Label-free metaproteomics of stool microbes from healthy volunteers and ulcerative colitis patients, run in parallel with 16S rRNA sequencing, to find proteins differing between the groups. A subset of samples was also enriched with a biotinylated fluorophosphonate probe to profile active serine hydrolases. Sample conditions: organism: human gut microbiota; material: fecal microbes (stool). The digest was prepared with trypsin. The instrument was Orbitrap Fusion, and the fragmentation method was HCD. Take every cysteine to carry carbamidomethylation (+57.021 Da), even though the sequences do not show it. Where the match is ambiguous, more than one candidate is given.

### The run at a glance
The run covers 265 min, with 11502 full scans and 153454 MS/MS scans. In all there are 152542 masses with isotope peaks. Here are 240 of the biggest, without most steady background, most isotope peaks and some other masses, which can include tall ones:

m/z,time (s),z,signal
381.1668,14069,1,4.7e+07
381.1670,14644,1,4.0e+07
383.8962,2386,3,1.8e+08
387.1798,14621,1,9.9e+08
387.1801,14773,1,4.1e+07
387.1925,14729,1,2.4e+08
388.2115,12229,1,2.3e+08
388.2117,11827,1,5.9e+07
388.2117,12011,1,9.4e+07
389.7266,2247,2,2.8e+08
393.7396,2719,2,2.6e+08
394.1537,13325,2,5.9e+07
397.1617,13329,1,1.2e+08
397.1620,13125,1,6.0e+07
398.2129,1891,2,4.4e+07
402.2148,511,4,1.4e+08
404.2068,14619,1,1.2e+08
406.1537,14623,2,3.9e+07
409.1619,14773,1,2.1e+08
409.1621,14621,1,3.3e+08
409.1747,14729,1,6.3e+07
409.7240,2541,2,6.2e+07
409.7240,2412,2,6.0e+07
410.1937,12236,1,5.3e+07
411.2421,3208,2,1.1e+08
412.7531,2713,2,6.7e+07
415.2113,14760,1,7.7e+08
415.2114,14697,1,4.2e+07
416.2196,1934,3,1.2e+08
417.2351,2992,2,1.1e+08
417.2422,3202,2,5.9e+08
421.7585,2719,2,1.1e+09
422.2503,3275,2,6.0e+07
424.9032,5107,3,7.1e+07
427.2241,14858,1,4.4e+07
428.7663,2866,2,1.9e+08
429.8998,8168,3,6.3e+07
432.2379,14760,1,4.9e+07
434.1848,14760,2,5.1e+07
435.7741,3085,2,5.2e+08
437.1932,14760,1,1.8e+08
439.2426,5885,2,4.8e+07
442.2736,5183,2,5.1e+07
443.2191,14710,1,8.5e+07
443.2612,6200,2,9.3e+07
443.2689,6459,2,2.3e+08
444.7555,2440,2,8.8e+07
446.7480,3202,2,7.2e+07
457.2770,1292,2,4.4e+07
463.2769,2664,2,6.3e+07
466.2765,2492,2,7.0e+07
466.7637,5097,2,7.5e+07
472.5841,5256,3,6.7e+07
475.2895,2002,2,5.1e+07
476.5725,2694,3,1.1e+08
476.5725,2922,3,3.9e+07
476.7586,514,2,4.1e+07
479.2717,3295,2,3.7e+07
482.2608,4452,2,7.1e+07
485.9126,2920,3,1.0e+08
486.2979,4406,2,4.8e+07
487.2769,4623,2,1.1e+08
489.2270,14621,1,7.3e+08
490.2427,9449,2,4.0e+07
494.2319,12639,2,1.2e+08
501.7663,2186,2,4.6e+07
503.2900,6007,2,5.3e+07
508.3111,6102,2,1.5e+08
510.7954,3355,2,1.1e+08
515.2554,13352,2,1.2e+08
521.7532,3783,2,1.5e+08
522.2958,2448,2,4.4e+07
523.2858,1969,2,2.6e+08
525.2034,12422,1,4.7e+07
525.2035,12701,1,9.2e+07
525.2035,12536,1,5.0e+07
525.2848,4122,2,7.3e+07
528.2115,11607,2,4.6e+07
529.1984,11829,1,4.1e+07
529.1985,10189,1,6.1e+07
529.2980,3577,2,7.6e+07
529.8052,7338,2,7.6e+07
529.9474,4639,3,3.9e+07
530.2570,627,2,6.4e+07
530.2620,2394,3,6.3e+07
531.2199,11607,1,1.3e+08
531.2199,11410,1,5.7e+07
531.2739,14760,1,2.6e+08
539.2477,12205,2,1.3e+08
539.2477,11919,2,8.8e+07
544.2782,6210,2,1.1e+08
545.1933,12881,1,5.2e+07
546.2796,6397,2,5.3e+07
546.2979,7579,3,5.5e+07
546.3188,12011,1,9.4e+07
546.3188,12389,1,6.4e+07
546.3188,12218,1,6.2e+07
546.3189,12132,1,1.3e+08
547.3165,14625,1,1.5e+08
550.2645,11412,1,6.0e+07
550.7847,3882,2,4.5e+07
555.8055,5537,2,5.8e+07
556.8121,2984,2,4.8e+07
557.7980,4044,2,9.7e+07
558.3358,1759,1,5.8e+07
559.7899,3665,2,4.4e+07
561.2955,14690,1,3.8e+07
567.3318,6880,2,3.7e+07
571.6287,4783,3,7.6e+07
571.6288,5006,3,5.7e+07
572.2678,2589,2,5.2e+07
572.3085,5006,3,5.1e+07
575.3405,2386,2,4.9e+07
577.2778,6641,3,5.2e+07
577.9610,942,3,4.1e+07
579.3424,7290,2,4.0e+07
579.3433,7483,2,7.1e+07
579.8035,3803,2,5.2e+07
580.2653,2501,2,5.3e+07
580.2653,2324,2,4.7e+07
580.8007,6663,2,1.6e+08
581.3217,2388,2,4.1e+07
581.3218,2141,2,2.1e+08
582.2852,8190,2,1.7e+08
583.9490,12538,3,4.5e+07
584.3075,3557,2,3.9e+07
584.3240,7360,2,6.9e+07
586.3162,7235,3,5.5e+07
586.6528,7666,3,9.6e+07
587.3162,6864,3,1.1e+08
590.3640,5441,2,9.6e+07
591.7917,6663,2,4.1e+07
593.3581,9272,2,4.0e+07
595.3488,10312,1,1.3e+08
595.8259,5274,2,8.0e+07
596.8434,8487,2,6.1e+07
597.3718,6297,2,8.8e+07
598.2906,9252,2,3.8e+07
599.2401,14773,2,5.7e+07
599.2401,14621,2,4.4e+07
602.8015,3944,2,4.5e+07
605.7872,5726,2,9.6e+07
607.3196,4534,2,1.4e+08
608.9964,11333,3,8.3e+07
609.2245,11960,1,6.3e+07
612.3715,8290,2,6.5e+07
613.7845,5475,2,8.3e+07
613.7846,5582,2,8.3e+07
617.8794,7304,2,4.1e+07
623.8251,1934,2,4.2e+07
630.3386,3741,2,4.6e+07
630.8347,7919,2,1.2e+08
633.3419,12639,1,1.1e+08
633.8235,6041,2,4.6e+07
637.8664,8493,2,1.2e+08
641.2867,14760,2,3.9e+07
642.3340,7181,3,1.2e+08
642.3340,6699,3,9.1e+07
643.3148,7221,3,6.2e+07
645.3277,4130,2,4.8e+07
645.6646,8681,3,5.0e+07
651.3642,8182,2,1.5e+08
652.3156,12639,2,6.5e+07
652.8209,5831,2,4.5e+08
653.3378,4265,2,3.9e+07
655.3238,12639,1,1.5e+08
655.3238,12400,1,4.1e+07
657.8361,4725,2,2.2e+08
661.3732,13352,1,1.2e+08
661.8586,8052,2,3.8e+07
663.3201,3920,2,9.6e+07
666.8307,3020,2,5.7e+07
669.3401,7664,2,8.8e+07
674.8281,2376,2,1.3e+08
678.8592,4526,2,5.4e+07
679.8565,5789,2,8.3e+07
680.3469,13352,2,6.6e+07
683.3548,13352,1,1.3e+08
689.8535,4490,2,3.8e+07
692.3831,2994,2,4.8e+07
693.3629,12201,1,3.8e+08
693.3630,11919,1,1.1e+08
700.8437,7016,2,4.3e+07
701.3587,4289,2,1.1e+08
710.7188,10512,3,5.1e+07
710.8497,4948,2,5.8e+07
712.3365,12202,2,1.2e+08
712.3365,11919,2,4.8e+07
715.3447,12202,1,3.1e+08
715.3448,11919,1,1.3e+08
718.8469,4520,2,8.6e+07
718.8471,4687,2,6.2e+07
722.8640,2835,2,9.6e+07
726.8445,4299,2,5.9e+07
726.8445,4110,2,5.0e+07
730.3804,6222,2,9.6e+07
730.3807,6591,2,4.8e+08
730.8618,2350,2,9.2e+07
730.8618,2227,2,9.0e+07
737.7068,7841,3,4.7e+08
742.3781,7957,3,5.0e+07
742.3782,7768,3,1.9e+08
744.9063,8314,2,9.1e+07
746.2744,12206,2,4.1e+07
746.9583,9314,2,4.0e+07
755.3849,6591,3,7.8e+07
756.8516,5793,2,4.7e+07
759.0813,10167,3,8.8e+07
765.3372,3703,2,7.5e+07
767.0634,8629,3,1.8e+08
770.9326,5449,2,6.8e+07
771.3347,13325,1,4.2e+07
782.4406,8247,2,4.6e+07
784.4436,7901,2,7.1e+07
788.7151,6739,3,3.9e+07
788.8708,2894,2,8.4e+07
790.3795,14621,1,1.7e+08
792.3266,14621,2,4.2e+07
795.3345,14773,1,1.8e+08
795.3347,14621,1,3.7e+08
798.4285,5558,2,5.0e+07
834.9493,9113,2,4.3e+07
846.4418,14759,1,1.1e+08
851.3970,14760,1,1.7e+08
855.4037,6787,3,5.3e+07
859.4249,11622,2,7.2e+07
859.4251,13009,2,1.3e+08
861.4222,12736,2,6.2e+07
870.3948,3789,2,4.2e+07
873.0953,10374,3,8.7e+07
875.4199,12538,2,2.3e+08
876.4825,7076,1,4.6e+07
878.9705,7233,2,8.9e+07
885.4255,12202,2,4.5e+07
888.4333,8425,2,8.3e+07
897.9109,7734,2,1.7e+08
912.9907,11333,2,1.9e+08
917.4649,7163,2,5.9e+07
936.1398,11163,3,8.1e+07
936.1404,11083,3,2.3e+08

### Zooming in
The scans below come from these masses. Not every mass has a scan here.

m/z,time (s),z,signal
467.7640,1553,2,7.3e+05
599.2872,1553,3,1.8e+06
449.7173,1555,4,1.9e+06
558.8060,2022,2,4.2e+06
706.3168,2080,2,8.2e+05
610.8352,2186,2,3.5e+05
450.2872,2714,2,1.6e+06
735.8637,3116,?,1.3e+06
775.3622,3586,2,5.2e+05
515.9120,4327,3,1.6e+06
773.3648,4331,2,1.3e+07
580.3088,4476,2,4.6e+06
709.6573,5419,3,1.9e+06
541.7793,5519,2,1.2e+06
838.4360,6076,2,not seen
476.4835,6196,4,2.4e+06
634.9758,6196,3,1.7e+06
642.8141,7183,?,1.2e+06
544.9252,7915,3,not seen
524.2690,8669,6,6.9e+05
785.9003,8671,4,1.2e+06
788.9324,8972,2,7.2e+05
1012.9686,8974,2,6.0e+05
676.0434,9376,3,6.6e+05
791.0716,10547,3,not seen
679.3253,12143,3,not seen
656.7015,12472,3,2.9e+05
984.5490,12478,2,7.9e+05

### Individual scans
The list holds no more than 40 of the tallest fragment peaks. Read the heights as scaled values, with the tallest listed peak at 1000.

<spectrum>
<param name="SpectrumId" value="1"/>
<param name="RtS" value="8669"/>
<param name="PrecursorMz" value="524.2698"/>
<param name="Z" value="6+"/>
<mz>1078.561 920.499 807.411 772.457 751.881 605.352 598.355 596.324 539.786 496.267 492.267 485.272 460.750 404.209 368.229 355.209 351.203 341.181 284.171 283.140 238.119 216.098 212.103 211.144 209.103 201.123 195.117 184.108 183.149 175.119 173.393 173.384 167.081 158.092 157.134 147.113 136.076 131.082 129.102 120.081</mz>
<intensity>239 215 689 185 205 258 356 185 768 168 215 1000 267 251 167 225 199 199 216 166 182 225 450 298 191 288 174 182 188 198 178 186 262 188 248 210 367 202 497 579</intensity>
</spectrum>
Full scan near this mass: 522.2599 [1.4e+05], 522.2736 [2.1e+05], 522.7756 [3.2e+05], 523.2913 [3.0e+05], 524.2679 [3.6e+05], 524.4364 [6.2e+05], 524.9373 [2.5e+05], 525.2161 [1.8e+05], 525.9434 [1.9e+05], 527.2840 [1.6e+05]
Peak identities: 129.102 -> y1-H2O, 147.113 -> y1, 184.108 -> PN-CO internal, 201.123 -> LS internal, 209.103 -> AH internal, 211.144 -> b2-NH3, 212.103 -> PN internal, 216.098 -> TN internal, 283.140 -> PNA internal, 284.171 -> y2, 355.209 -> y3, 404.209 -> y7^2, 460.750 -> y8^2, 485.272 -> b5, 492.267 -> y4, 496.267 -> y9^2, 539.786 -> y10^2, 596.324 -> b12^2, 598.355 -> b6, 605.352 -> y5, 751.881 -> b15-H2O^2, 807.411 -> y7, 920.499 -> y8, 1078.561 -> y10
First choice: KVADALTNAVAHVDDM[+15.9949]PNALSALSDLHAHK - fairly confident

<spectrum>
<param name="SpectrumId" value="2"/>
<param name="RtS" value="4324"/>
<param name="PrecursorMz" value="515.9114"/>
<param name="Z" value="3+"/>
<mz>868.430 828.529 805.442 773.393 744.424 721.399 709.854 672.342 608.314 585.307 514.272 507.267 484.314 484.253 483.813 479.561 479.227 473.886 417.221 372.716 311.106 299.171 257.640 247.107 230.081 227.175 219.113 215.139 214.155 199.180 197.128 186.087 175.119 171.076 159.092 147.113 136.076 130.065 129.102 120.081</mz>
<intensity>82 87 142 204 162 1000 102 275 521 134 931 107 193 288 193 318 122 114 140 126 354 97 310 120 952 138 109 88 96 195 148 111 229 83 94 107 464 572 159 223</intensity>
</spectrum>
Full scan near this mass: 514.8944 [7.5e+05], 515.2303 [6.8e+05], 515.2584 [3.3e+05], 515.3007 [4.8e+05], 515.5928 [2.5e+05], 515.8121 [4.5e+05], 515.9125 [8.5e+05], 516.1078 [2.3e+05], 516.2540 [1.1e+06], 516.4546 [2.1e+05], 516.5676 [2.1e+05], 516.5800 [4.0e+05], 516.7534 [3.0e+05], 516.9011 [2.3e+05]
Peak identities: 159.092 -> immonium W, 175.119 -> y1, 214.155 -> a2, 257.640 -> y5^2, 299.171 -> b3, 417.221 -> y4, 514.272 -> y5, 585.307 -> y6, 672.342 -> y7, 773.393 -> y8
First choice: QLGCGWATSAPGNAR - confident

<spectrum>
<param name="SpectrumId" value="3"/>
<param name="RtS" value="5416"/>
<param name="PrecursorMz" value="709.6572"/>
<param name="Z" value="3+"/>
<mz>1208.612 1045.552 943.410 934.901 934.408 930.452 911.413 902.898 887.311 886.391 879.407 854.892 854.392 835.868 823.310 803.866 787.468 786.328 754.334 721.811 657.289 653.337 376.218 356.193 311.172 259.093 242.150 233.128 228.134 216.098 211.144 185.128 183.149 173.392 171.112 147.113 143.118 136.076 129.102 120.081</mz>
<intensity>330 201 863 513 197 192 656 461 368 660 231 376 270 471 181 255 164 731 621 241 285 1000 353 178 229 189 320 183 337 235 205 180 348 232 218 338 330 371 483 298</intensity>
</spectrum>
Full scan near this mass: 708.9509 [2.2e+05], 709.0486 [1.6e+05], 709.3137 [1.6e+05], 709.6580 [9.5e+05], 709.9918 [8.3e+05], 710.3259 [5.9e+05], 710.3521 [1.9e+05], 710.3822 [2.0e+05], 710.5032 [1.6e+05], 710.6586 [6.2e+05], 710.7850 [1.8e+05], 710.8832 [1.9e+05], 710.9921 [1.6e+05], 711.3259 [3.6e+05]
Peak identities: 129.102 -> y1-H2O, 147.113 -> y1, 242.150 -> b3, 356.193 -> b4, 657.289 -> y11^2, 721.811 -> y12^2, 754.334 -> y13-CH4SO^2, 786.328 -> y13^2, 803.866 -> y14-CH4SO^2, 823.310 -> y7-CH4SO, 835.868 -> y14^2, 854.392 -> y15-CH4SO^2, 854.892 -> y15-CH4SO^2 isotope, 886.391 -> y15^2, 887.311 -> y7, 911.413 -> y16-CH4SO^2, 934.408 -> y16-H2O^2, 934.901 -> y16-NH3^2, 943.410 -> y16^2
First choice: AGINTVEELANKSEDDM[+15.9949]M[+15.9949]K - fairly confident
Probably mixed in: LPYEENIAITQK, charge 2, m/z 709.88; its peaks: 211.144 -> b2, 376.218 -> y3, 787.468 -> y7, 930.452 -> b8, 1045.552 -> y9, 1208.612 -> y10

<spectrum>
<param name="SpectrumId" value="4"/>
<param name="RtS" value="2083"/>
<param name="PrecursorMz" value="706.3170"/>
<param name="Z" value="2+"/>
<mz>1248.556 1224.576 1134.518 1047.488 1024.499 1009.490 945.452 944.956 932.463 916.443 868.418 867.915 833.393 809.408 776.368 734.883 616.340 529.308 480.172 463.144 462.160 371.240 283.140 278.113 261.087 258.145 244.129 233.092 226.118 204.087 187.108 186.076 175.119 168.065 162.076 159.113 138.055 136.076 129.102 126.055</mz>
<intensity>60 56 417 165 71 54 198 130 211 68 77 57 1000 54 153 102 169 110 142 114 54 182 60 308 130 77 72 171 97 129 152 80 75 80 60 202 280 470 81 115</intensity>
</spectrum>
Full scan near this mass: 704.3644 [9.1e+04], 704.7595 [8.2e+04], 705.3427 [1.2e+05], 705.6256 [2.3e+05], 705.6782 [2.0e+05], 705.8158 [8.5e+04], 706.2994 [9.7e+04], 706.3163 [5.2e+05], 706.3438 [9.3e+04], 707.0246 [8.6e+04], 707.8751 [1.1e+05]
Peak identities: 136.076 -> immonium Y, 175.119 -> y1, 261.087 -> b2-NH3, 278.113 -> b2, 371.240 -> y3, 462.160 -> b4-H2O, 463.144 -> b4-NH3, 480.172 -> b4, 529.308 -> y5, 616.340 -> y6, 776.368 -> y7, 833.393 -> y8, 932.463 -> y9, 1047.488 -> y10, 1134.518 -> y11, 1248.556 -> y12
First choice: YNSDVGCSGTPVR - confident

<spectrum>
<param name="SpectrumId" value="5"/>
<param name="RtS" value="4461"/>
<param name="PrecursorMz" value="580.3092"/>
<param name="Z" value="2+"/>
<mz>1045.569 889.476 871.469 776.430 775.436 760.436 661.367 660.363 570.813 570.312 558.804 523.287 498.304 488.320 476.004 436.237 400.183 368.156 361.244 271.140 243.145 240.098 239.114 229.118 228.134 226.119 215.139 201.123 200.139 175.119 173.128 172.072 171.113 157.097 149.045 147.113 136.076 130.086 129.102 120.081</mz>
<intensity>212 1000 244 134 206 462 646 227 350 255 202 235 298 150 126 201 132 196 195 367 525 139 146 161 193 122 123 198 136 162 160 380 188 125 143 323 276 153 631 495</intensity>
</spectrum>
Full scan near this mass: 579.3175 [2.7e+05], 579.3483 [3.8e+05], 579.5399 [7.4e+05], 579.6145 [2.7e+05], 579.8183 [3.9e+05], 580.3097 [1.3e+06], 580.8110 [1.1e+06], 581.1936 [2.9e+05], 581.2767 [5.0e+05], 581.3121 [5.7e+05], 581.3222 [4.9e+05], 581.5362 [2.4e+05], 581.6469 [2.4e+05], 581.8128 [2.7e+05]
Peak identities: 129.102 -> y1-H2O, 130.086 -> y1-NH3, 136.076 -> immonium Y, 147.113 -> y1, 157.097 -> GV internal, 172.072 -> b2, 201.123 -> VE-CO internal, 215.139 -> TL internal, 229.118 -> VE internal, 239.114 -> HT internal, 243.145 -> a3, 271.140 -> b3, 361.244 -> y3, 400.183 -> b4, 436.237 -> y7-H2O^2, 498.304 -> y4, 523.287 -> y9^2, 661.367 -> y5, 760.436 -> y6, 871.469 -> y7-H2O, 889.476 -> y7, 1045.569 -> y9
First choice: [+43.0058]-AGVEVYHTLK - fairly confident

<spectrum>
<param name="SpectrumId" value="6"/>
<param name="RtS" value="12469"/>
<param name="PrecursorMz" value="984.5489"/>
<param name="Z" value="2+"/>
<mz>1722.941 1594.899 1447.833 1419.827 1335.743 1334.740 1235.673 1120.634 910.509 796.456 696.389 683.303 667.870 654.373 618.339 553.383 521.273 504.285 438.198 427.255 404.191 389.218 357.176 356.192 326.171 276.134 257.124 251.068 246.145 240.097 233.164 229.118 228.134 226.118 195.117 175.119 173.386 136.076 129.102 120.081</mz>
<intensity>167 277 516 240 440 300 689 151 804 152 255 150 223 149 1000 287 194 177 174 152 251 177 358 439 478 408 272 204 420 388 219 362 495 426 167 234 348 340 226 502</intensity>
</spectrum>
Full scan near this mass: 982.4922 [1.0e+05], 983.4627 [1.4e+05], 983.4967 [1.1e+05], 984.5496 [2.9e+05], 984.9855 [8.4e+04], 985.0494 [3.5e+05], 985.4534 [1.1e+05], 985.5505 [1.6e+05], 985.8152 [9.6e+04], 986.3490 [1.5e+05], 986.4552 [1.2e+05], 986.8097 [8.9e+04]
Peak identities: 120.081 -> immonium F, 228.134 -> y2-H2O, 229.118 -> y2-NH3, 246.145 -> y2, 257.124 -> QQ internal, 276.134 -> FQ internal, 326.171 -> PLD internal, 356.192 -> y3-H2O, 357.176 -> y3-NH3, 389.218 -> LFQ internal, 404.191 -> FQQ internal, 504.285 -> b9^2, 521.273 -> y4, 553.383 -> b5, 618.339 -> b11^2, 667.870 -> b12^2, 796.456 -> b7, 910.509 -> b8, 1120.634 -> b10, 1235.673 -> b11, 1334.740 -> b12, 1335.743 -> b12 isotope, 1419.827 -> a13, 1447.833 -> b13, 1594.899 -> b14, 1722.941 -> b15
First choice: RLALVNENPLDVLFQQV - confident

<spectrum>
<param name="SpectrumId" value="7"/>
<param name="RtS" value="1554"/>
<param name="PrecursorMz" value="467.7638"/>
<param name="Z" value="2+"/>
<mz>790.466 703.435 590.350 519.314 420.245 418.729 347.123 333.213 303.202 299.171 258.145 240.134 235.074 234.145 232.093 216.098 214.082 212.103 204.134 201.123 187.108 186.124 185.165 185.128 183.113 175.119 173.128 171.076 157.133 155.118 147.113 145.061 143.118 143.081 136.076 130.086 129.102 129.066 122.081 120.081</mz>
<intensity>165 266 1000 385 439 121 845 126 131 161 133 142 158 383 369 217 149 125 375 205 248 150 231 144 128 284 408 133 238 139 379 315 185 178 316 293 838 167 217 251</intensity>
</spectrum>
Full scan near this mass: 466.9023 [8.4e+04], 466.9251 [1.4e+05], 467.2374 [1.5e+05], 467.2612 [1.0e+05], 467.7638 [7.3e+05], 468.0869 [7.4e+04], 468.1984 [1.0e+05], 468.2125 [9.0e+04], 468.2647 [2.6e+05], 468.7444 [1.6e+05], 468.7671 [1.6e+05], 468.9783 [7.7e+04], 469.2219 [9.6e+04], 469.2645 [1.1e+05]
Peak identities: 129.102 -> y1-H2O, 130.086 -> y1-NH3, 145.061 -> b2, 147.113 -> y1, 214.082 -> b3-H2O, 232.093 -> b3, 234.145 -> y2, 240.134 -> GSL-H2O internal, 258.145 -> GSL internal, 333.213 -> y3, 420.245 -> y4, 519.314 -> y5, 590.350 -> y6, 703.435 -> y7, 790.466 -> y8
First choice: SGSLAVSVSK - confident

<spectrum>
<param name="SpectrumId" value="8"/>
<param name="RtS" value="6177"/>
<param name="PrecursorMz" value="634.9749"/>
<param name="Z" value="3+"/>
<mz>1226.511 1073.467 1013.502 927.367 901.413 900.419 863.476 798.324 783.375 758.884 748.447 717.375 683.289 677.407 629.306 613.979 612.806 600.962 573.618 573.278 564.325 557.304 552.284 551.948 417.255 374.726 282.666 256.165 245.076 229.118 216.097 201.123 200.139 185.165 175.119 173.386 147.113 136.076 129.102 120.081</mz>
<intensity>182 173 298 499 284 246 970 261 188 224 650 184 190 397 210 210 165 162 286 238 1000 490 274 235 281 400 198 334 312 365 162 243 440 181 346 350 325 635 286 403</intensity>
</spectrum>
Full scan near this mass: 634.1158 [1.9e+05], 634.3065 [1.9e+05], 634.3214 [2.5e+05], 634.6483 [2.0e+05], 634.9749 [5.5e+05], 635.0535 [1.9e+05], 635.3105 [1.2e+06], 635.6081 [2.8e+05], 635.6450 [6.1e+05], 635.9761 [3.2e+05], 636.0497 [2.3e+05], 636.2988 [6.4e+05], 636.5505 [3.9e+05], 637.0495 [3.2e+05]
Peak identities: 120.081 -> immonium F, 175.119 -> y1, 201.123 -> LD-CO internal, 229.118 -> LD internal, 245.076 -> DE internal, 282.666 -> y4^2, 374.726 -> y6^2, 417.255 -> y3, 564.325 -> y4, 573.278 -> y14^3, 573.618 -> y14^3 isotope, 629.306 -> p-NH3^3, 677.407 -> y5, 683.289 -> b6, 717.375 -> y12^2, 748.447 -> y6, 798.324 -> b7, 863.476 -> y7, 927.367 -> b8, 1226.511 -> b11
First choice: NAHM[+15.9949]NVDELDALFNKR - confident

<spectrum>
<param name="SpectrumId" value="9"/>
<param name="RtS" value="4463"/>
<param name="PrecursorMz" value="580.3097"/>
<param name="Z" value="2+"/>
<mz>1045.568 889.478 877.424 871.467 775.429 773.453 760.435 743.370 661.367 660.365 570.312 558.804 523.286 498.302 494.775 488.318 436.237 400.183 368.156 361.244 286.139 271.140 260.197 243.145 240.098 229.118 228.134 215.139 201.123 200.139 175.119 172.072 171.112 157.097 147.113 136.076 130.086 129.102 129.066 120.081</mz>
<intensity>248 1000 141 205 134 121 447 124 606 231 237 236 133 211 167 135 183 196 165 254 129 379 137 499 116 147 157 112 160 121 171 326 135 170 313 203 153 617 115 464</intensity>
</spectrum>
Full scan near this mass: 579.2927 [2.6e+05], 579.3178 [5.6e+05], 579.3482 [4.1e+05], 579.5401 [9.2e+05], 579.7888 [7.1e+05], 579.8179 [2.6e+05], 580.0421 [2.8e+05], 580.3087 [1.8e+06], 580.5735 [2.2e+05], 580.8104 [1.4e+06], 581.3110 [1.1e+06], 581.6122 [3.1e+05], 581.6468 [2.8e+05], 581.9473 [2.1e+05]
The same precursor as scan 5 and at about the same time. The peaks in common include that scan's y1, y3, y4, y5, y6, y7, y9 and y9^2.
Peak identities: 129.102 -> y1-H2O, 130.086 -> y1-NH3, 136.076 -> immonium Y, 147.113 -> y1, 157.097 -> GV internal, 172.072 -> b2, 201.123 -> VE-CO internal, 215.139 -> TL internal, 229.118 -> VE internal, 243.145 -> a3, 260.197 -> y2, 271.140 -> b3, 286.139 -> GVE internal, 361.244 -> y3, 400.183 -> b4, 436.237 -> y7-H2O^2, 494.775 -> y8^2, 498.302 -> y4, 523.286 -> y9^2, 661.367 -> y5, 760.435 -> y6, 871.467 -> y7-H2O, 889.478 -> y7, 1045.568 -> y9
First choice: [+43.0058]-AGVEVYHTLK - fairly confident

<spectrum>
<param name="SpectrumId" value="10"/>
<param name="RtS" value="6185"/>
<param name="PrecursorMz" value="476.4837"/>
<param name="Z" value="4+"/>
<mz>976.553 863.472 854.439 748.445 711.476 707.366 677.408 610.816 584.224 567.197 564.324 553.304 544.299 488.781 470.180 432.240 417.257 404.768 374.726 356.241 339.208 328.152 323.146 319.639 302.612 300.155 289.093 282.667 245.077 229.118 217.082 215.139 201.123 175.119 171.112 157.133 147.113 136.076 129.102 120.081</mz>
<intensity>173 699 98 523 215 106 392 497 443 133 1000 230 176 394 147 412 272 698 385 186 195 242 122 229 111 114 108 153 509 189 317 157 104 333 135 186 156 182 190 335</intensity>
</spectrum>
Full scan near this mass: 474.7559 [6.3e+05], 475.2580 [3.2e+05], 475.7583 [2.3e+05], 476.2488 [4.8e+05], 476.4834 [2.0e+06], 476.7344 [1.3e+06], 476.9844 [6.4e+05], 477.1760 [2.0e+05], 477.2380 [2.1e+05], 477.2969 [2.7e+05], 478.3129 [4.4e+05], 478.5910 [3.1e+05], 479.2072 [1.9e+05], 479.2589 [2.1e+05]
Same neutral mass as scan 8, in a different charge state and at about the same time. Shared peaks include that scan's y1, y3, y4, y4^2, y5, y6, y6^2 and y7.
Peak identities: 120.081 -> immonium F, 175.119 -> y1, 201.123 -> LD-CO internal, 217.082 -> DE-CO internal, 229.118 -> LD internal, 245.077 -> DE internal, 282.667 -> y4^2, 300.155 -> LDA internal, 323.146 -> b3, 339.208 -> y5^2, 374.726 -> y6^2, 417.257 -> y3, 432.240 -> y7^2, 470.180 -> b4, 488.781 -> y8^2, 544.299 -> y9-H2O^2, 553.304 -> y9^2, 564.324 -> y4, 567.197 -> b5-NH3, 584.224 -> b5, 610.816 -> y10^2, 677.408 -> y5, 748.445 -> y6, 863.472 -> y7, 976.553 -> y8
First choice: NAHM[+15.9949]NVDELDALFNKR - confident

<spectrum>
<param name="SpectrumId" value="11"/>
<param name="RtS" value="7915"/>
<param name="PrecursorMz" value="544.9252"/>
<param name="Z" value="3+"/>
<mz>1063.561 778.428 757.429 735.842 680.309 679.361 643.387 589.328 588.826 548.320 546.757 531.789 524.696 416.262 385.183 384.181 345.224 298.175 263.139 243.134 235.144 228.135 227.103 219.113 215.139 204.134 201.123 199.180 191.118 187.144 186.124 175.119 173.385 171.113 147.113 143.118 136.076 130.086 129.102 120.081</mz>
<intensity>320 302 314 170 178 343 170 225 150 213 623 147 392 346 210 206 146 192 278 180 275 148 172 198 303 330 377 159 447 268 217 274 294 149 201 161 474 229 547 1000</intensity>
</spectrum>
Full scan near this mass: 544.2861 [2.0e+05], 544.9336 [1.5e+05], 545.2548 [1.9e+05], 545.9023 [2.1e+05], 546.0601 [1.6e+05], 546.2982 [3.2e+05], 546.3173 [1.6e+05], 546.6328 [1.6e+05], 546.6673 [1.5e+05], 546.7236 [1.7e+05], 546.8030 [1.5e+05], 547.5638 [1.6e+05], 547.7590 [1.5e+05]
Peak identities: -
First choice: unassigned

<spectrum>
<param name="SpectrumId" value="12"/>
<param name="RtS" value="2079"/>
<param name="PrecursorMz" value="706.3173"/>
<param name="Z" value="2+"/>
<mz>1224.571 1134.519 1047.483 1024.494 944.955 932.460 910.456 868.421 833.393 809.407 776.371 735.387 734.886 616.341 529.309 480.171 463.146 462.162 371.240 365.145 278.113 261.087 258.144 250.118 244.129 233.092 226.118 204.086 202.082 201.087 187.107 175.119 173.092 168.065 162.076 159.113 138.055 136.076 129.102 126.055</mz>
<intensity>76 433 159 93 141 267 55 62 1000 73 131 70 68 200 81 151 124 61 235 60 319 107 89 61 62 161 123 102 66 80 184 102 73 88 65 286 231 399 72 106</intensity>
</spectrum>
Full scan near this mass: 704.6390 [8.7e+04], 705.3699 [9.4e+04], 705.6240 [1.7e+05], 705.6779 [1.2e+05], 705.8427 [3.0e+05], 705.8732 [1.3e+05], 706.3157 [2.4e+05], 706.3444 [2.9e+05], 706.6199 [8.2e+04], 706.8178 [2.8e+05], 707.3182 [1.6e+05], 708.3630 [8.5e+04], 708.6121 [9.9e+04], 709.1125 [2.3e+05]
The same precursor as scan 4 and at about the same time. Recurring here: scan 4's y3, y5, y6, y7, y8, y9, y10 and y11.
Peak identities: 136.076 -> immonium Y, 175.119 -> y1, 202.082 -> NS internal, 250.118 -> a2, 261.087 -> b2-NH3, 278.113 -> b2, 365.145 -> b3, 371.240 -> y3, 462.162 -> b4-H2O, 463.146 -> b4-NH3, 480.171 -> b4, 529.309 -> y5, 616.341 -> y6, 776.371 -> y7, 833.393 -> y8, 932.460 -> y9, 1047.483 -> y10, 1134.519 -> y11
First choice: YNSDVGCSGTPVR - confident

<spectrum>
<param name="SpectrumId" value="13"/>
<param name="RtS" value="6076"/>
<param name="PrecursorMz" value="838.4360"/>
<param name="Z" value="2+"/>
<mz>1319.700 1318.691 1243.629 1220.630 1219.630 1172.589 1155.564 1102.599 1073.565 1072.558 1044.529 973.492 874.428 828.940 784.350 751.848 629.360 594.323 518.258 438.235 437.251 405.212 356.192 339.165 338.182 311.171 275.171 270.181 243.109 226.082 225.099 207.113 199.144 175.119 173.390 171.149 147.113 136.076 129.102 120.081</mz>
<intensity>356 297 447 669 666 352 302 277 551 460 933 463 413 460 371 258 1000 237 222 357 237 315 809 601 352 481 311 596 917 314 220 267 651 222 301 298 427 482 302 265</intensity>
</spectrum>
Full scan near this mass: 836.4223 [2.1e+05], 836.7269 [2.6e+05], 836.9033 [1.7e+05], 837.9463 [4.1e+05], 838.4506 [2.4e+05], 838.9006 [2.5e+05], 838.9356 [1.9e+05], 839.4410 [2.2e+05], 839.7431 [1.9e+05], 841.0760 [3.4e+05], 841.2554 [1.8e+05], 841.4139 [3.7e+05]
Peak identities: 129.102 -> y1-H2O, 136.076 -> immonium Y, 147.113 -> y1, 171.149 -> a2, 199.144 -> b2, 270.181 -> b3, 275.171 -> y3, 405.212 -> VAYA internal, 518.258 -> y5, 874.428 -> y8, 1044.529 -> y10, 1155.564 -> y11-NH3, 1172.589 -> y11, 1243.629 -> y12
First choice: VVAYAQGLNEIQDGAK - confident

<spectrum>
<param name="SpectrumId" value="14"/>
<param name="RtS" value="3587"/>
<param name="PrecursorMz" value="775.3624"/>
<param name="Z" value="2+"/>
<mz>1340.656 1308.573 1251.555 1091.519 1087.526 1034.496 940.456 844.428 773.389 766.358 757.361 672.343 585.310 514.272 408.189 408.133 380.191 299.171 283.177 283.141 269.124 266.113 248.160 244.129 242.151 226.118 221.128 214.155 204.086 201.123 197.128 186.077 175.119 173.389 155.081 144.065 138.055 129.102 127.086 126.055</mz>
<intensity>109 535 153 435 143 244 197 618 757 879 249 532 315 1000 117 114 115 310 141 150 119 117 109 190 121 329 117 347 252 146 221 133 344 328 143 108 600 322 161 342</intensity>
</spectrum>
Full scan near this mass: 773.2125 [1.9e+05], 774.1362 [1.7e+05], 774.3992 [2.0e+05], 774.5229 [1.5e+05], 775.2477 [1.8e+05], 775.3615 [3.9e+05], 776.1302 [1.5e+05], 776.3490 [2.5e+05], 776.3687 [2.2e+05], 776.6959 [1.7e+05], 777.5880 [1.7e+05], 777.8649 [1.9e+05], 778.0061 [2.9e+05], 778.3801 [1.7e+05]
Relative to scan 2, the neutral mass is about 4.00 Da heavier. The peaks in common include scan 2's b3, y1, y5, y6, y7 and y8.
Peak identities: 127.086 -> PG-CO internal, 155.081 -> PG internal, 175.119 -> y1, 214.155 -> a2, 226.118 -> APG internal, 242.151 -> b2, 269.124 -> PGN internal, 299.171 -> b3, 408.133 -> CGW[+3.9949] internal, 514.272 -> y5, 585.310 -> y6, 672.343 -> y7, 766.358 -> p-H2O^2, 773.389 -> y8, 844.428 -> y9, 1034.496 -> y10, 1091.519 -> y11, 1251.555 -> y12, 1308.573 -> y13
First choice: QLGCGW[+3.9949]ATSAPGNAR - fairly confident

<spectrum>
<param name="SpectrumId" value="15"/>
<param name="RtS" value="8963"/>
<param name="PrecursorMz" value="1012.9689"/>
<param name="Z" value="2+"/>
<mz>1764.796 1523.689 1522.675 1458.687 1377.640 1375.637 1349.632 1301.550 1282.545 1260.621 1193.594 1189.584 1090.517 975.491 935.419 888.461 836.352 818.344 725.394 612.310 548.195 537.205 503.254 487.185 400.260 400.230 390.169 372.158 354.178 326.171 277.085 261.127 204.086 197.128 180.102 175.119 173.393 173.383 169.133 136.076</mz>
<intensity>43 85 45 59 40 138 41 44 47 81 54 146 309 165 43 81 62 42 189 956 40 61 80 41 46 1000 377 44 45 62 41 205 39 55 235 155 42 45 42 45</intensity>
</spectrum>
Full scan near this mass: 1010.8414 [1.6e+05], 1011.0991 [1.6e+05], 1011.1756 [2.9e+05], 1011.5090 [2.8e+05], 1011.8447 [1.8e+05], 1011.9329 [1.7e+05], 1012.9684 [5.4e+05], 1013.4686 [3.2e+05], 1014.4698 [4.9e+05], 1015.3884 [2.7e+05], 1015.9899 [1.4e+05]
Peak identities: 136.076 -> immonium Y, 175.119 -> y1, 197.128 -> b2-CH4SO, 261.127 -> b2, 277.085 -> M[+15.9949]E internal, 326.171 -> b3-CH4SO, 372.158 -> b3-H2O, 390.169 -> b3, 400.230 -> y3, 503.254 -> b4, 537.205 -> M[+15.9949]ELM[+15.9949] internal, 612.310 -> y5, 725.394 -> y6, 818.344 -> b7-H2O, 836.352 -> b7, 888.461 -> y7, 935.419 -> b8, 975.491 -> y8, 1090.517 -> y9, 1189.584 -> y10, 1260.621 -> y11, 1349.632 -> b12-CH4SO, 1375.637 -> y12, 1458.687 -> y13-CH4SO, 1522.675 -> y13, 1764.796 -> y15
First choice: IM[+15.9949]ELM[+15.9949]DAVDSYIPDPQR - confident

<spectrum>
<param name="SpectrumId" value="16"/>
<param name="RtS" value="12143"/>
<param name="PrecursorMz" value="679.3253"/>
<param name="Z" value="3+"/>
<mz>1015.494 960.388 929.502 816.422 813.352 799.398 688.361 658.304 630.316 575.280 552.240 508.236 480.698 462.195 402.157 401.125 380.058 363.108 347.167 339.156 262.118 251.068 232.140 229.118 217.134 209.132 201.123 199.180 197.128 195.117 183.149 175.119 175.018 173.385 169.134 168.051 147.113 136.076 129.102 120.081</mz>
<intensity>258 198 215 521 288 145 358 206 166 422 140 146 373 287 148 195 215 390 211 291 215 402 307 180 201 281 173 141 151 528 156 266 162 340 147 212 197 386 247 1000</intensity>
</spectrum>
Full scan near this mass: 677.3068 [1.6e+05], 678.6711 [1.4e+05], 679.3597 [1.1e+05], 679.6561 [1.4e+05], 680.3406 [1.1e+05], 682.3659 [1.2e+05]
Peak identities: 120.081 -> immonium F, 175.119 -> y1, 201.123 -> LD-CO internal, 229.118 -> LD internal, 232.140 -> y2, 262.118 -> FN internal, 347.167 -> y3, 462.195 -> y4, 480.698 -> b8^2, 552.240 -> b5, 575.280 -> y5, 688.361 -> y6, 799.398 -> y7-NH3, 813.352 -> b7, 816.422 -> y7, 929.502 -> y8, 960.388 -> b8
First choice: AHEDVFNM[+15.9949]FLQILDDGR - confident

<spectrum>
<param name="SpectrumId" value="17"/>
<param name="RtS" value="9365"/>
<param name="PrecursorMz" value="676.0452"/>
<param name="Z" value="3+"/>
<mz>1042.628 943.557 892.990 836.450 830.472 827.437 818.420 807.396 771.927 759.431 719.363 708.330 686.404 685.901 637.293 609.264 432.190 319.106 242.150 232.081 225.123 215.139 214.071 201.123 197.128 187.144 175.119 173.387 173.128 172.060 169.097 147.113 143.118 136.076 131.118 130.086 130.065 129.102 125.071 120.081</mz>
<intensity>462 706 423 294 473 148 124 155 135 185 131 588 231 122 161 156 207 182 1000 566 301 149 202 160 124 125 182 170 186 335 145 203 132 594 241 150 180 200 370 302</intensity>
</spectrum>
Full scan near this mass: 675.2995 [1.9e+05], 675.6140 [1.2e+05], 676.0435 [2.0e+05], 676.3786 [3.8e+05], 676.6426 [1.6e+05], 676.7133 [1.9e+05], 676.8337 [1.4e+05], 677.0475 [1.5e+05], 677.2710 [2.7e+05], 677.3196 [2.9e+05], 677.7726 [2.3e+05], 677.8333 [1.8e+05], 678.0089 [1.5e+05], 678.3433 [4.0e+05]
Peak identities: 175.119 -> y1, 225.123 -> b2-NH3, 242.150 -> b2, 685.901 -> y12^2, 759.431 -> y6, 771.927 -> y14^2, 827.437 -> y15-H2O^2, 830.472 -> y7, 836.450 -> y15^2, 892.990 -> y16^2, 943.557 -> y8, 1042.628 -> y9
First choice: IQIEGDTNLVLAEDVLKR - confident

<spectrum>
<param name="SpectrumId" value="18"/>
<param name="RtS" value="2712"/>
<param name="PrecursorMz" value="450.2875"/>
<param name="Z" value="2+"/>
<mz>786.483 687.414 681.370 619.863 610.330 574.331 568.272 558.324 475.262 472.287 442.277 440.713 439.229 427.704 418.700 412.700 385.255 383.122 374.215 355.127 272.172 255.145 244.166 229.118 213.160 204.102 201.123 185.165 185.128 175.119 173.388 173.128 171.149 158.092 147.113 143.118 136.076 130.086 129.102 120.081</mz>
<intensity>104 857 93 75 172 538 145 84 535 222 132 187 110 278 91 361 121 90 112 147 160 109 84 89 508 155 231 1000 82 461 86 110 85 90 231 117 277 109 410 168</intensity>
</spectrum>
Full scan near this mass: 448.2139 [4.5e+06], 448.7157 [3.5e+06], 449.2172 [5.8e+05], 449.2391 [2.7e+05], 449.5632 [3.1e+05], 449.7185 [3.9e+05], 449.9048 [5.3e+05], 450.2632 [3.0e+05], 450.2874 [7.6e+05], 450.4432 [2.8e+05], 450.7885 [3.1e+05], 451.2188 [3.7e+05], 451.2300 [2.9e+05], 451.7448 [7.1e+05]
Peak identities: 158.092 -> y1-NH3, 173.128 -> VT-CO internal, 175.119 -> y1, 185.165 -> a2, 201.123 -> VT internal, 213.160 -> b2, 374.215 -> y4, 475.262 -> y5, 574.331 -> y6, 687.414 -> y7, 786.483 -> y8
First choice: IVIVTAGAR - tentative or LVIVTAGAR - tentative or LVLVNSVR - doubtful

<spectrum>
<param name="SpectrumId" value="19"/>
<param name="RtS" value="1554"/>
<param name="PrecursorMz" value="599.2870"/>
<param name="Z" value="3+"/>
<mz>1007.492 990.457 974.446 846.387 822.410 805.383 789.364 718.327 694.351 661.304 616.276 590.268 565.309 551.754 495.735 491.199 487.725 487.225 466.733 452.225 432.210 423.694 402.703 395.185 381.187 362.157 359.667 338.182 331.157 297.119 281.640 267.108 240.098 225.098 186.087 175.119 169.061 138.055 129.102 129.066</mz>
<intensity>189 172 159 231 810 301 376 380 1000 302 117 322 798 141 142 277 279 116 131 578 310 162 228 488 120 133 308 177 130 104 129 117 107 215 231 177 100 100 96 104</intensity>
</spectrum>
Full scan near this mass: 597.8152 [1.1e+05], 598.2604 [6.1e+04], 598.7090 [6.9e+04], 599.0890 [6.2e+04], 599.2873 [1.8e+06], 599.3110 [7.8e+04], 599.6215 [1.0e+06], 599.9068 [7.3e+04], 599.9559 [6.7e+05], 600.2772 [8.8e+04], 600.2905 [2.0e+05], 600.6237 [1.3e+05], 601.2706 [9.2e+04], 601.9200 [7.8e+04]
Peak identities: 129.066 -> AG internal, 175.119 -> y1, 186.087 -> GQ internal, 225.098 -> b2, 267.108 -> HE internal, 331.157 -> b6^2, 338.182 -> y2, 359.667 -> b7^2, 362.157 -> b3, 395.185 -> b8^2, 402.703 -> y6-H2O^2, 423.694 -> b9^2, 452.225 -> y3, 466.733 -> y7-H2O^2, 487.725 -> b10^2, 491.199 -> b4, 495.735 -> y8-NH3^2, 551.754 -> b11^2, 565.309 -> y4, 590.268 -> b5, 616.276 -> b12^2, 661.304 -> b6, 694.351 -> y5, 718.327 -> b7, 789.364 -> b8, 805.383 -> y6-NH3, 822.410 -> y6, 846.387 -> b9, 974.446 -> b10, 990.457 -> y8-NH3, 1007.492 -> y8
First choice: SHHEVAGAGQQEINYR - confident

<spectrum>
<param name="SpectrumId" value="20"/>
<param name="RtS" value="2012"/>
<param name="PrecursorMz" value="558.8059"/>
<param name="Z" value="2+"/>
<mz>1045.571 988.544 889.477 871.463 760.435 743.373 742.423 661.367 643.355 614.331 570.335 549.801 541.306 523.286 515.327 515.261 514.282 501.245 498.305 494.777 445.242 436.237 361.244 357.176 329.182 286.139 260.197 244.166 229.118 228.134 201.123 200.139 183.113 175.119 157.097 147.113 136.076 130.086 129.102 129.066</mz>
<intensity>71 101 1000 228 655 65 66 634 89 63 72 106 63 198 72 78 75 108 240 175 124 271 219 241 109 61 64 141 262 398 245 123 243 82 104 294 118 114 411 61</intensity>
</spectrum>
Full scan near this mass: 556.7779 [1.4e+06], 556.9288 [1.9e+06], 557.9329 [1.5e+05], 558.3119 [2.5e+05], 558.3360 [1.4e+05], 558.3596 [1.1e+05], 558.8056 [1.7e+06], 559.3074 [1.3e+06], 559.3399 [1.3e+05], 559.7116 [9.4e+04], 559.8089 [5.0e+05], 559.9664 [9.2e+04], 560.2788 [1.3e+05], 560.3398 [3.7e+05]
Relative to scan 5, the neutral mass is about 43.01 Da lighter. Recurring here: that scan's y1, y3, y4, y5, y6, y7, y9 and y9^2. Shifted by that mass: scan 5's b2 to 129.066, b3 to 228.134, b4 to 357.176.
Peak identities: 129.066 -> b2, 129.102 -> y1-H2O, 130.086 -> y1-NH3, 136.076 -> immonium Y, 147.113 -> y1, 157.097 -> GV internal, 200.139 -> a3, 201.123 -> VE-CO internal, 228.134 -> b3, 229.118 -> VE internal, 260.197 -> y2, 286.139 -> GVE internal, 329.182 -> a4, 357.176 -> b4, 361.244 -> y3, 436.237 -> y7-H2O^2, 445.242 -> y7^2, 494.777 -> y8^2, 498.305 -> y4, 501.245 -> VYHT internal, 514.282 -> y9-H2O^2, 515.261 -> YHTL internal, 523.286 -> y9^2, 549.801 -> p-H2O^2, 643.355 -> y5-H2O, 661.367 -> y5, 742.423 -> y6-H2O, 760.435 -> y6, 871.463 -> y7-H2O, 889.477 -> y7, 988.544 -> y8, 1045.571 -> y9
First choice: AGVEVYHTLK - confident

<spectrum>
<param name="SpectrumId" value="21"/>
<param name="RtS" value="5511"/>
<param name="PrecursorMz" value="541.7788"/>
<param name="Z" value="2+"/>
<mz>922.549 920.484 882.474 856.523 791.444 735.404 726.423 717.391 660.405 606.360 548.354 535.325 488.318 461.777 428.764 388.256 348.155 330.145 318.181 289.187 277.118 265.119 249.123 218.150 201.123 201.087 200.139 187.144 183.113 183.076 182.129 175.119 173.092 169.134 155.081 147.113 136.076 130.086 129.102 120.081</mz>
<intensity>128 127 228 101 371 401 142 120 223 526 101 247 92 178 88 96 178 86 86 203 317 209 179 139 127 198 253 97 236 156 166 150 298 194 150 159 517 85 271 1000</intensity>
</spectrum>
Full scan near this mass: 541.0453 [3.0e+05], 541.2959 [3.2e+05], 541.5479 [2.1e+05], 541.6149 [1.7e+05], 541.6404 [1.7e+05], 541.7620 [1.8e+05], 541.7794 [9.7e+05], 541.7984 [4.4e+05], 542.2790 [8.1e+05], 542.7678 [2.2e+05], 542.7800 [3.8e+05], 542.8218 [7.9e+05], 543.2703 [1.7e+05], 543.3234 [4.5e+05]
Peak identities: 120.081 -> immonium F, 129.102 -> y1-H2O, 130.086 -> y1-NH3, 147.113 -> y1, 173.092 -> a2, 183.076 -> b2-H2O, 200.139 -> y2-H2O, 201.087 -> b2, 201.123 -> y2-NH3, 218.150 -> y2, 249.123 -> FE-CO internal, 277.118 -> FE internal, 289.187 -> y3, 318.181 -> AFV internal, 330.145 -> b3-H2O, 348.155 -> b3, 388.256 -> y4, 535.325 -> y5, 606.360 -> y6, 717.391 -> y7-H2O, 735.404 -> y7, 882.474 -> y8
First choice: EAFEAFVAAK - confident

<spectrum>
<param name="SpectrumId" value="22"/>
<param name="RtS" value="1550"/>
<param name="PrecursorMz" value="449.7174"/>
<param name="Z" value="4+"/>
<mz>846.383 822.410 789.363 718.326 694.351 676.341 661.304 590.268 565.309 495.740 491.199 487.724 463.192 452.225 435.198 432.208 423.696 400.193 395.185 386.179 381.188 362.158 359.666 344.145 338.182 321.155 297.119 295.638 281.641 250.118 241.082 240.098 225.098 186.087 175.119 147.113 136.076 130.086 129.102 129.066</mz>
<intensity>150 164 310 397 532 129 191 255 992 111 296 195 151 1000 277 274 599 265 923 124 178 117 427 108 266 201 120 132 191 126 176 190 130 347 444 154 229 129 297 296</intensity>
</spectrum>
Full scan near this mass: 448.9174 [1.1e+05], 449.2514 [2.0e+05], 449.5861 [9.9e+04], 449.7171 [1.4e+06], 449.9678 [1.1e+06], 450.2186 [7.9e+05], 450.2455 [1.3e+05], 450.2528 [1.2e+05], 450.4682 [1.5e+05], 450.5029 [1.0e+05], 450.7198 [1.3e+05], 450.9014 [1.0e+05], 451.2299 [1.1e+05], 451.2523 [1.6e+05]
The same neutral mass as scan 19, at another charge and at about the same time. The peaks in common include scan 19's b9^2, b10^2, y1, y2, y3, y4, y5 and y6.
Peak identities: 129.066 -> AG internal, 136.076 -> immonium Y, 175.119 -> y1, 186.087 -> GQ internal, 225.098 -> b2, 295.638 -> b5^2, 321.155 -> y2-NH3, 338.182 -> y2, 344.145 -> b3-H2O, 359.666 -> b7^2, 362.158 -> b3, 386.179 -> b8-H2O^2, 395.185 -> b8^2, 423.696 -> b9^2, 435.198 -> y3-NH3, 452.225 -> y3, 487.724 -> b10^2, 491.199 -> b4, 495.740 -> y8-NH3^2, 565.309 -> y4, 590.268 -> b5, 661.304 -> b6, 676.341 -> y5-H2O, 694.351 -> y5, 718.326 -> b7, 789.363 -> b8, 822.410 -> y6, 846.383 -> b9
First choice: SHHEVAGAGQQEINYR - confident

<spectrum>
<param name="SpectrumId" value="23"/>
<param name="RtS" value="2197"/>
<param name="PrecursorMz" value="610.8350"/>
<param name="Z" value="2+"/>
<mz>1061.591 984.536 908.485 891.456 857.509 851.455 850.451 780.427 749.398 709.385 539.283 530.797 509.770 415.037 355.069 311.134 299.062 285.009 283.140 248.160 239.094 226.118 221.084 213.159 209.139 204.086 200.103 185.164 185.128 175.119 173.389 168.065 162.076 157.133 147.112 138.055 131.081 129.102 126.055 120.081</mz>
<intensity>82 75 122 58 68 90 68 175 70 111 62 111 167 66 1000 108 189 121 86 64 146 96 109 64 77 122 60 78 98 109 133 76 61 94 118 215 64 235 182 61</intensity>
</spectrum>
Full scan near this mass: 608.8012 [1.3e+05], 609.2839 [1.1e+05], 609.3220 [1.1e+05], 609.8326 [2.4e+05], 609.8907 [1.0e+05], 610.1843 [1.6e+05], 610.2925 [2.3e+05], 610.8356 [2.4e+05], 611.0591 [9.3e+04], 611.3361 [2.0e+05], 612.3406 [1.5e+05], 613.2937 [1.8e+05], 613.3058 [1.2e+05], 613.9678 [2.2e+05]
Peak identities: 129.102 -> y1-H2O, 147.112 -> y1, 157.133 -> a2, 185.128 -> b2, 200.103 -> AAG internal, 248.160 -> y2, 509.770 -> y10-H2O^2, 539.283 -> y5, 709.385 -> y7, 780.427 -> y8, 891.456 -> y9-NH3, 908.485 -> y9
First choice: LAQQAVAAGYTK - confident

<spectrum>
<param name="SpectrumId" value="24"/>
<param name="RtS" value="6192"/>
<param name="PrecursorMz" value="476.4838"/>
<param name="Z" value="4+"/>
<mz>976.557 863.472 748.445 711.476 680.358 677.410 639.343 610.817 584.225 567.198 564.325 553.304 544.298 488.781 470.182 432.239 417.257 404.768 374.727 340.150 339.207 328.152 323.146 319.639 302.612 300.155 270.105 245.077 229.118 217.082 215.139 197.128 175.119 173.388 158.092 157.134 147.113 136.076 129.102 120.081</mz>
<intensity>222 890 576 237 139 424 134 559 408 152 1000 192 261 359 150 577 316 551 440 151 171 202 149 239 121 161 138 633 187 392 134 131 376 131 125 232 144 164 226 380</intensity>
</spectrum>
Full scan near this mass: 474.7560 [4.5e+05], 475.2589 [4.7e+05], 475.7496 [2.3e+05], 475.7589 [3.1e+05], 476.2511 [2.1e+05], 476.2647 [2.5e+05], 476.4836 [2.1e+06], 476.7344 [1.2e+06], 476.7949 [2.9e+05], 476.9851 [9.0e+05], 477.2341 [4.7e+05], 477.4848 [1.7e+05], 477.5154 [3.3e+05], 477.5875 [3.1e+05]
The same precursor as scan 10 and at about the same time. Shared peaks include scan 10's y6, y6^2, y7, y7^2, y8, y8^2, y9^2 and y10^2.
Peak identities: 120.081 -> immonium F, 158.092 -> a2, 175.119 -> y1, 217.082 -> DE-CO internal, 229.118 -> LD internal, 245.077 -> DE internal, 300.155 -> LDA internal, 323.146 -> b3, 339.207 -> y5^2, 374.727 -> y6^2, 417.257 -> y3, 432.239 -> y7^2, 470.182 -> b4, 488.781 -> y8^2, 544.298 -> y9-H2O^2, 553.304 -> y9^2, 564.325 -> y4, 567.198 -> b5-NH3, 584.225 -> b5, 610.817 -> y10^2, 677.410 -> y5, 748.445 -> y6, 863.472 -> y7, 976.557 -> y8
First choice: NAHM[+15.9949]NVDELDALFNKR - confident

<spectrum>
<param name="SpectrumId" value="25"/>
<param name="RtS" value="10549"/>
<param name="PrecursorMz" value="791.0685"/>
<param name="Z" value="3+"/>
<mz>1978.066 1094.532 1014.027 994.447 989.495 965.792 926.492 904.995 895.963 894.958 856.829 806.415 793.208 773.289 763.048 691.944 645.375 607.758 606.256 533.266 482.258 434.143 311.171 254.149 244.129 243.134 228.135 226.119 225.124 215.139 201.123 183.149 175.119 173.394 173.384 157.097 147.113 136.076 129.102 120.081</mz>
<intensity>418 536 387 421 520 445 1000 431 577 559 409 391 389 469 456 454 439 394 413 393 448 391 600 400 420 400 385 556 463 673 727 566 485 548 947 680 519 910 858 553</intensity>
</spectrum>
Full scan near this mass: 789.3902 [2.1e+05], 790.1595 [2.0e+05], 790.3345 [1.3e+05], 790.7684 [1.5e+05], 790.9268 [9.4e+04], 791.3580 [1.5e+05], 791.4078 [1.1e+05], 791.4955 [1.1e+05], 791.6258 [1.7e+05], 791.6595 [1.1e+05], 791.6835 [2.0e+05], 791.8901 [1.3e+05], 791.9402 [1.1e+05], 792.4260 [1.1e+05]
Peak identities: -
First choice: no reliable match

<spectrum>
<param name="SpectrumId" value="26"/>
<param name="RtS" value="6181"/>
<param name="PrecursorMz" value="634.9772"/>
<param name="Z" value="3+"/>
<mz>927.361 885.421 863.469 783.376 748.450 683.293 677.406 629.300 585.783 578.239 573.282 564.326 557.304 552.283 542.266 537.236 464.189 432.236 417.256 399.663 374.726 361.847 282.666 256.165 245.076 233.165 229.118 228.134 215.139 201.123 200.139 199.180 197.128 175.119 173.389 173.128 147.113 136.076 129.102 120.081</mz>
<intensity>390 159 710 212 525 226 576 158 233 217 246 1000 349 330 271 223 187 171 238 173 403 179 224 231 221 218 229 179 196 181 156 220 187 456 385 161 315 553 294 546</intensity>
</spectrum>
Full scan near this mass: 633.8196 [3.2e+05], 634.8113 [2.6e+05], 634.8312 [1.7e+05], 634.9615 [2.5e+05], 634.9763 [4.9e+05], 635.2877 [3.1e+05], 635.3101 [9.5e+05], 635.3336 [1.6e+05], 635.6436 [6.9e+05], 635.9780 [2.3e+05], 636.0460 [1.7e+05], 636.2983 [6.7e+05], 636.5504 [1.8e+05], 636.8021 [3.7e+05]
The same neutral mass as scan 24, in a different charge state and at about the same time. Shared peaks include that scan's y1, y3, y4, y5, y6, y6^2, y7 and y7^2.
Peak identities: 120.081 -> immonium F, 175.119 -> y1, 201.123 -> LD-CO internal, 229.118 -> LD internal, 245.076 -> DE internal, 282.666 -> y4^2, 374.726 -> y6^2, 399.663 -> b7^2, 417.256 -> y3, 432.236 -> y7^2, 464.189 -> b8^2, 564.326 -> y4, 573.282 -> y14^3, 578.239 -> b10^2, 629.300 -> p-NH3^3, 677.406 -> y5, 683.293 -> b6, 748.450 -> y6, 863.469 -> y7, 927.361 -> b8
First choice: NAHM[+15.9949]NVDELDALFNKR - confident

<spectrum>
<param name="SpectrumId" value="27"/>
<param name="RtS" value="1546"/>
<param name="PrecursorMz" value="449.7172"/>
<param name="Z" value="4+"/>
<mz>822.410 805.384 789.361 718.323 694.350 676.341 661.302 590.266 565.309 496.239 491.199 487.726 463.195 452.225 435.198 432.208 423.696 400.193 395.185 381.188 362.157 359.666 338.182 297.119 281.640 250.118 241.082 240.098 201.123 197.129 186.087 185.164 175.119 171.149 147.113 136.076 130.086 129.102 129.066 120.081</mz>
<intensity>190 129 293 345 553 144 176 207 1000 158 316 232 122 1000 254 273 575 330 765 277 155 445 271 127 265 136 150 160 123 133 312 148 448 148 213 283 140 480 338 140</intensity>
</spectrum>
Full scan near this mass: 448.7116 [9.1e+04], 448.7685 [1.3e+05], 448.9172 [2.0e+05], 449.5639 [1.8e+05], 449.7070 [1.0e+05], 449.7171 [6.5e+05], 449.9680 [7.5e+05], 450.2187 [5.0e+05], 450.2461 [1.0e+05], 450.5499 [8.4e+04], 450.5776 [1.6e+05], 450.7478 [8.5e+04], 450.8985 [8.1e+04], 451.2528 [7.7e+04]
Same neutral mass as scan 19, in a different charge state and at about the same time. The peaks in common include scan 19's b9^2, b10^2, y1, y2, y3, y4, y5 and y6.
Peak identities: 129.066 -> AG internal, 136.076 -> immonium Y, 175.119 -> y1, 186.087 -> GQ internal, 338.182 -> y2, 359.666 -> b7^2, 362.157 -> b3, 395.185 -> b8^2, 423.696 -> b9^2, 435.198 -> y3-NH3, 452.225 -> y3, 487.726 -> b10^2, 491.199 -> b4, 565.309 -> y4, 590.266 -> b5, 661.302 -> b6, 676.341 -> y5-H2O, 694.350 -> y5, 718.323 -> b7, 789.361 -> b8, 805.384 -> y6-NH3, 822.410 -> y6
First choice: SHHEVAGAGQQEINYR - confident

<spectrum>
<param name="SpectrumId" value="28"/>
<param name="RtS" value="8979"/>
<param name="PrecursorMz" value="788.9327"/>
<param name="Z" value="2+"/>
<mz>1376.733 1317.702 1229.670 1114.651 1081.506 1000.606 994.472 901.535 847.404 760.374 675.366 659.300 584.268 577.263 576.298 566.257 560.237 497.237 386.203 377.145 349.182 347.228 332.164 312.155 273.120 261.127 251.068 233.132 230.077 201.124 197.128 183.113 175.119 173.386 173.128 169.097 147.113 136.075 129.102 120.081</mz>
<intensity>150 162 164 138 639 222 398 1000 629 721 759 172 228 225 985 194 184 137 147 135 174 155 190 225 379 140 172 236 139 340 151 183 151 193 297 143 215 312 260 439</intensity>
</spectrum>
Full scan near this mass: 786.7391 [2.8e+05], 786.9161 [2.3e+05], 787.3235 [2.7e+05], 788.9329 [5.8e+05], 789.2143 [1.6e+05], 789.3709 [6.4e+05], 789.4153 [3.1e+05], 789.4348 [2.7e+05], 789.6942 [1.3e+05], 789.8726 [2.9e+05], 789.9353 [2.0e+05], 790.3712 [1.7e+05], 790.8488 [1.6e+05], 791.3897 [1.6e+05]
Peak identities: 120.081 -> immonium F, 129.102 -> y1-H2O, 147.113 -> y1, 173.128 -> a2, 183.113 -> b2-H2O, 201.124 -> b2, 230.077 -> DN internal, 347.228 -> y3, 377.145 -> FDN internal, 560.237 -> b5-NH3, 576.298 -> y6, 577.263 -> b5, 659.300 -> b6-NH3, 675.366 -> y7, 901.535 -> y9, 1000.606 -> y10, 1114.651 -> y11, 1229.670 -> y12, 1376.733 -> y13
First choice: VTFDNVLLVGGDTVK - confident

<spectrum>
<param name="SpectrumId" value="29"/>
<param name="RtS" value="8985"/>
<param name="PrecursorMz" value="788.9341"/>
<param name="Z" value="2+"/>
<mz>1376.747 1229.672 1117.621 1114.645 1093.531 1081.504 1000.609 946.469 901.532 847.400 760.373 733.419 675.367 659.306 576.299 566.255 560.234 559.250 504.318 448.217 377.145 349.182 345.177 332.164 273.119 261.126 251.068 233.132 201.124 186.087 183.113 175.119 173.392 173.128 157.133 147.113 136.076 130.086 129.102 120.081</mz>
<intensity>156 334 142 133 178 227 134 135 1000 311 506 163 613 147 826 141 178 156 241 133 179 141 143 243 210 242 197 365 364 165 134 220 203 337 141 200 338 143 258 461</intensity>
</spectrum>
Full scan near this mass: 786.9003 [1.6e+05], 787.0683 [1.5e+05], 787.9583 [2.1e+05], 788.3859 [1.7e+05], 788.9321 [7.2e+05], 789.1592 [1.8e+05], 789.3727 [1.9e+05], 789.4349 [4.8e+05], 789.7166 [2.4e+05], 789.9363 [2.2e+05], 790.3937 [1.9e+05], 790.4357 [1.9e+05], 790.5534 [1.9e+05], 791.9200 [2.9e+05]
The same precursor as scan 28 and at about the same time. Shared peaks include scan 28's y1, y6, y7, y9, y10, y11, y12 and y13.
Peak identities: 120.081 -> immonium F, 129.102 -> y1-H2O, 130.086 -> y1-NH3, 147.113 -> y1, 173.128 -> a2, 183.113 -> b2-H2O, 201.124 -> b2, 377.145 -> FDN internal, 559.250 -> b5-H2O, 560.234 -> b5-NH3, 576.299 -> y6, 659.306 -> b6-NH3, 675.367 -> y7, 901.532 -> y9, 1000.609 -> y10, 1114.645 -> y11, 1229.672 -> y12, 1376.747 -> y13
First choice: VTFDNVLLVGGDTVK - confident

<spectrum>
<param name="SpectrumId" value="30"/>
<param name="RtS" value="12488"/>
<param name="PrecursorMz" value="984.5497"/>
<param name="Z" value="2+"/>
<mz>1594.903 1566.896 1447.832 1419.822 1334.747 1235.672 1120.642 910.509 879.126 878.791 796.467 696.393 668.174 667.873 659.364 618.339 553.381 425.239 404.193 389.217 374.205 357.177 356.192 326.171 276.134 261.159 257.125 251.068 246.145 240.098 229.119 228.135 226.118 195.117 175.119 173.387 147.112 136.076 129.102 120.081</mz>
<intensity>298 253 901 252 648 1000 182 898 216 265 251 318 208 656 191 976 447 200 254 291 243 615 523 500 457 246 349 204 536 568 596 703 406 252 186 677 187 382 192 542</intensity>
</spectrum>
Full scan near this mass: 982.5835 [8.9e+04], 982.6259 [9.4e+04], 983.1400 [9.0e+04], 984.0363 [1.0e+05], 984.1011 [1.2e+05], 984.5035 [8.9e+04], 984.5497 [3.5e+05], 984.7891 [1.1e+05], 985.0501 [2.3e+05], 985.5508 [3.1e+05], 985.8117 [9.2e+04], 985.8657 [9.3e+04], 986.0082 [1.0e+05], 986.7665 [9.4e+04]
Same precursor as scan 6 and at about the same time. Shared peaks include that scan's b10, b11, b11^2, b12, b12^2, b13, b14 and y2.
Peak identities: 120.081 -> immonium F, 228.135 -> y2-H2O, 229.119 -> y2-NH3, 246.145 -> y2, 257.125 -> QQ internal, 261.159 -> LF internal, 276.134 -> FQ internal, 326.171 -> PLD internal, 356.192 -> y3-H2O, 357.177 -> y3-NH3, 374.205 -> y3, 389.217 -> LFQ internal, 404.193 -> FQQ internal, 425.239 -> PLDV internal, 553.381 -> b5, 618.339 -> b11^2, 659.364 -> b12-NH3^2, 667.873 -> b12^2, 796.467 -> b7, 910.509 -> b8, 1120.642 -> b10, 1235.672 -> b11, 1334.747 -> b12, 1419.822 -> a13, 1447.832 -> b13, 1566.896 -> a14, 1594.903 -> b14
First choice: RLALVNENPLDVLFQQV - confident

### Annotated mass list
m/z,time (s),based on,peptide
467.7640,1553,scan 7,SGSLAVSVSK
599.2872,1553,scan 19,SHHEVAGAGQQEINYR
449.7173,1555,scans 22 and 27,SHHEVAGAGQQEINYR
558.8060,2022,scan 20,AGVEVYHTLK
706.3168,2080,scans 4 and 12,YNSDVGCSGTPVR
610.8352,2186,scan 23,LAQQAVAAGYTK
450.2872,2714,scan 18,IVIVTAGAR (I or L uncertain)
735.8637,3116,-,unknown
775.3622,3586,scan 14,QLGCGW[+3.9949]ATSAPGNAR
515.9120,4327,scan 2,QLGCGWATSAPGNAR
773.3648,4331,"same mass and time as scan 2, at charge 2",QLGCGWATSAPGNAR
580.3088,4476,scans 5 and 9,[+43.0058]-AGVEVYHTLK
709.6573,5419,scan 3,AGINTVEELANKSEDDM[+15.9949]M[+15.9949]K
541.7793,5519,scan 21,EAFEAFVAAK
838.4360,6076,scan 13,VVAYAQGLNEIQDGAK
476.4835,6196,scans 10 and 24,NAHM[+15.9949]NVDELDALFNKR
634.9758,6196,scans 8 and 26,NAHM[+15.9949]NVDELDALFNKR
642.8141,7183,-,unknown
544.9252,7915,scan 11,unknown
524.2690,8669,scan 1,KVADALTNAVAHVDDM[+15.9949]PNALSALSDLHAHK
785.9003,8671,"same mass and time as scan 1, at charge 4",KVADALTNAVAHVDDM[+15.9949]PNALSALSDLHAHK
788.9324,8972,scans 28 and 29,VTFDNVLLVGGDTVK
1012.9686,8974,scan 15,IM[+15.9949]ELM[+15.9949]DAVDSYIPDPQR
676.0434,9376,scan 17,IQIEGDTNLVLAEDVLKR
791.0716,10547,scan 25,unknown
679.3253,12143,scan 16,AHEDVFNM[+15.9949]FLQILDDGR
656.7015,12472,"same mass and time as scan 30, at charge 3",RLALVNENPLDVLFQQV
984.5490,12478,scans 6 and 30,RLALVNENPLDVLFQQV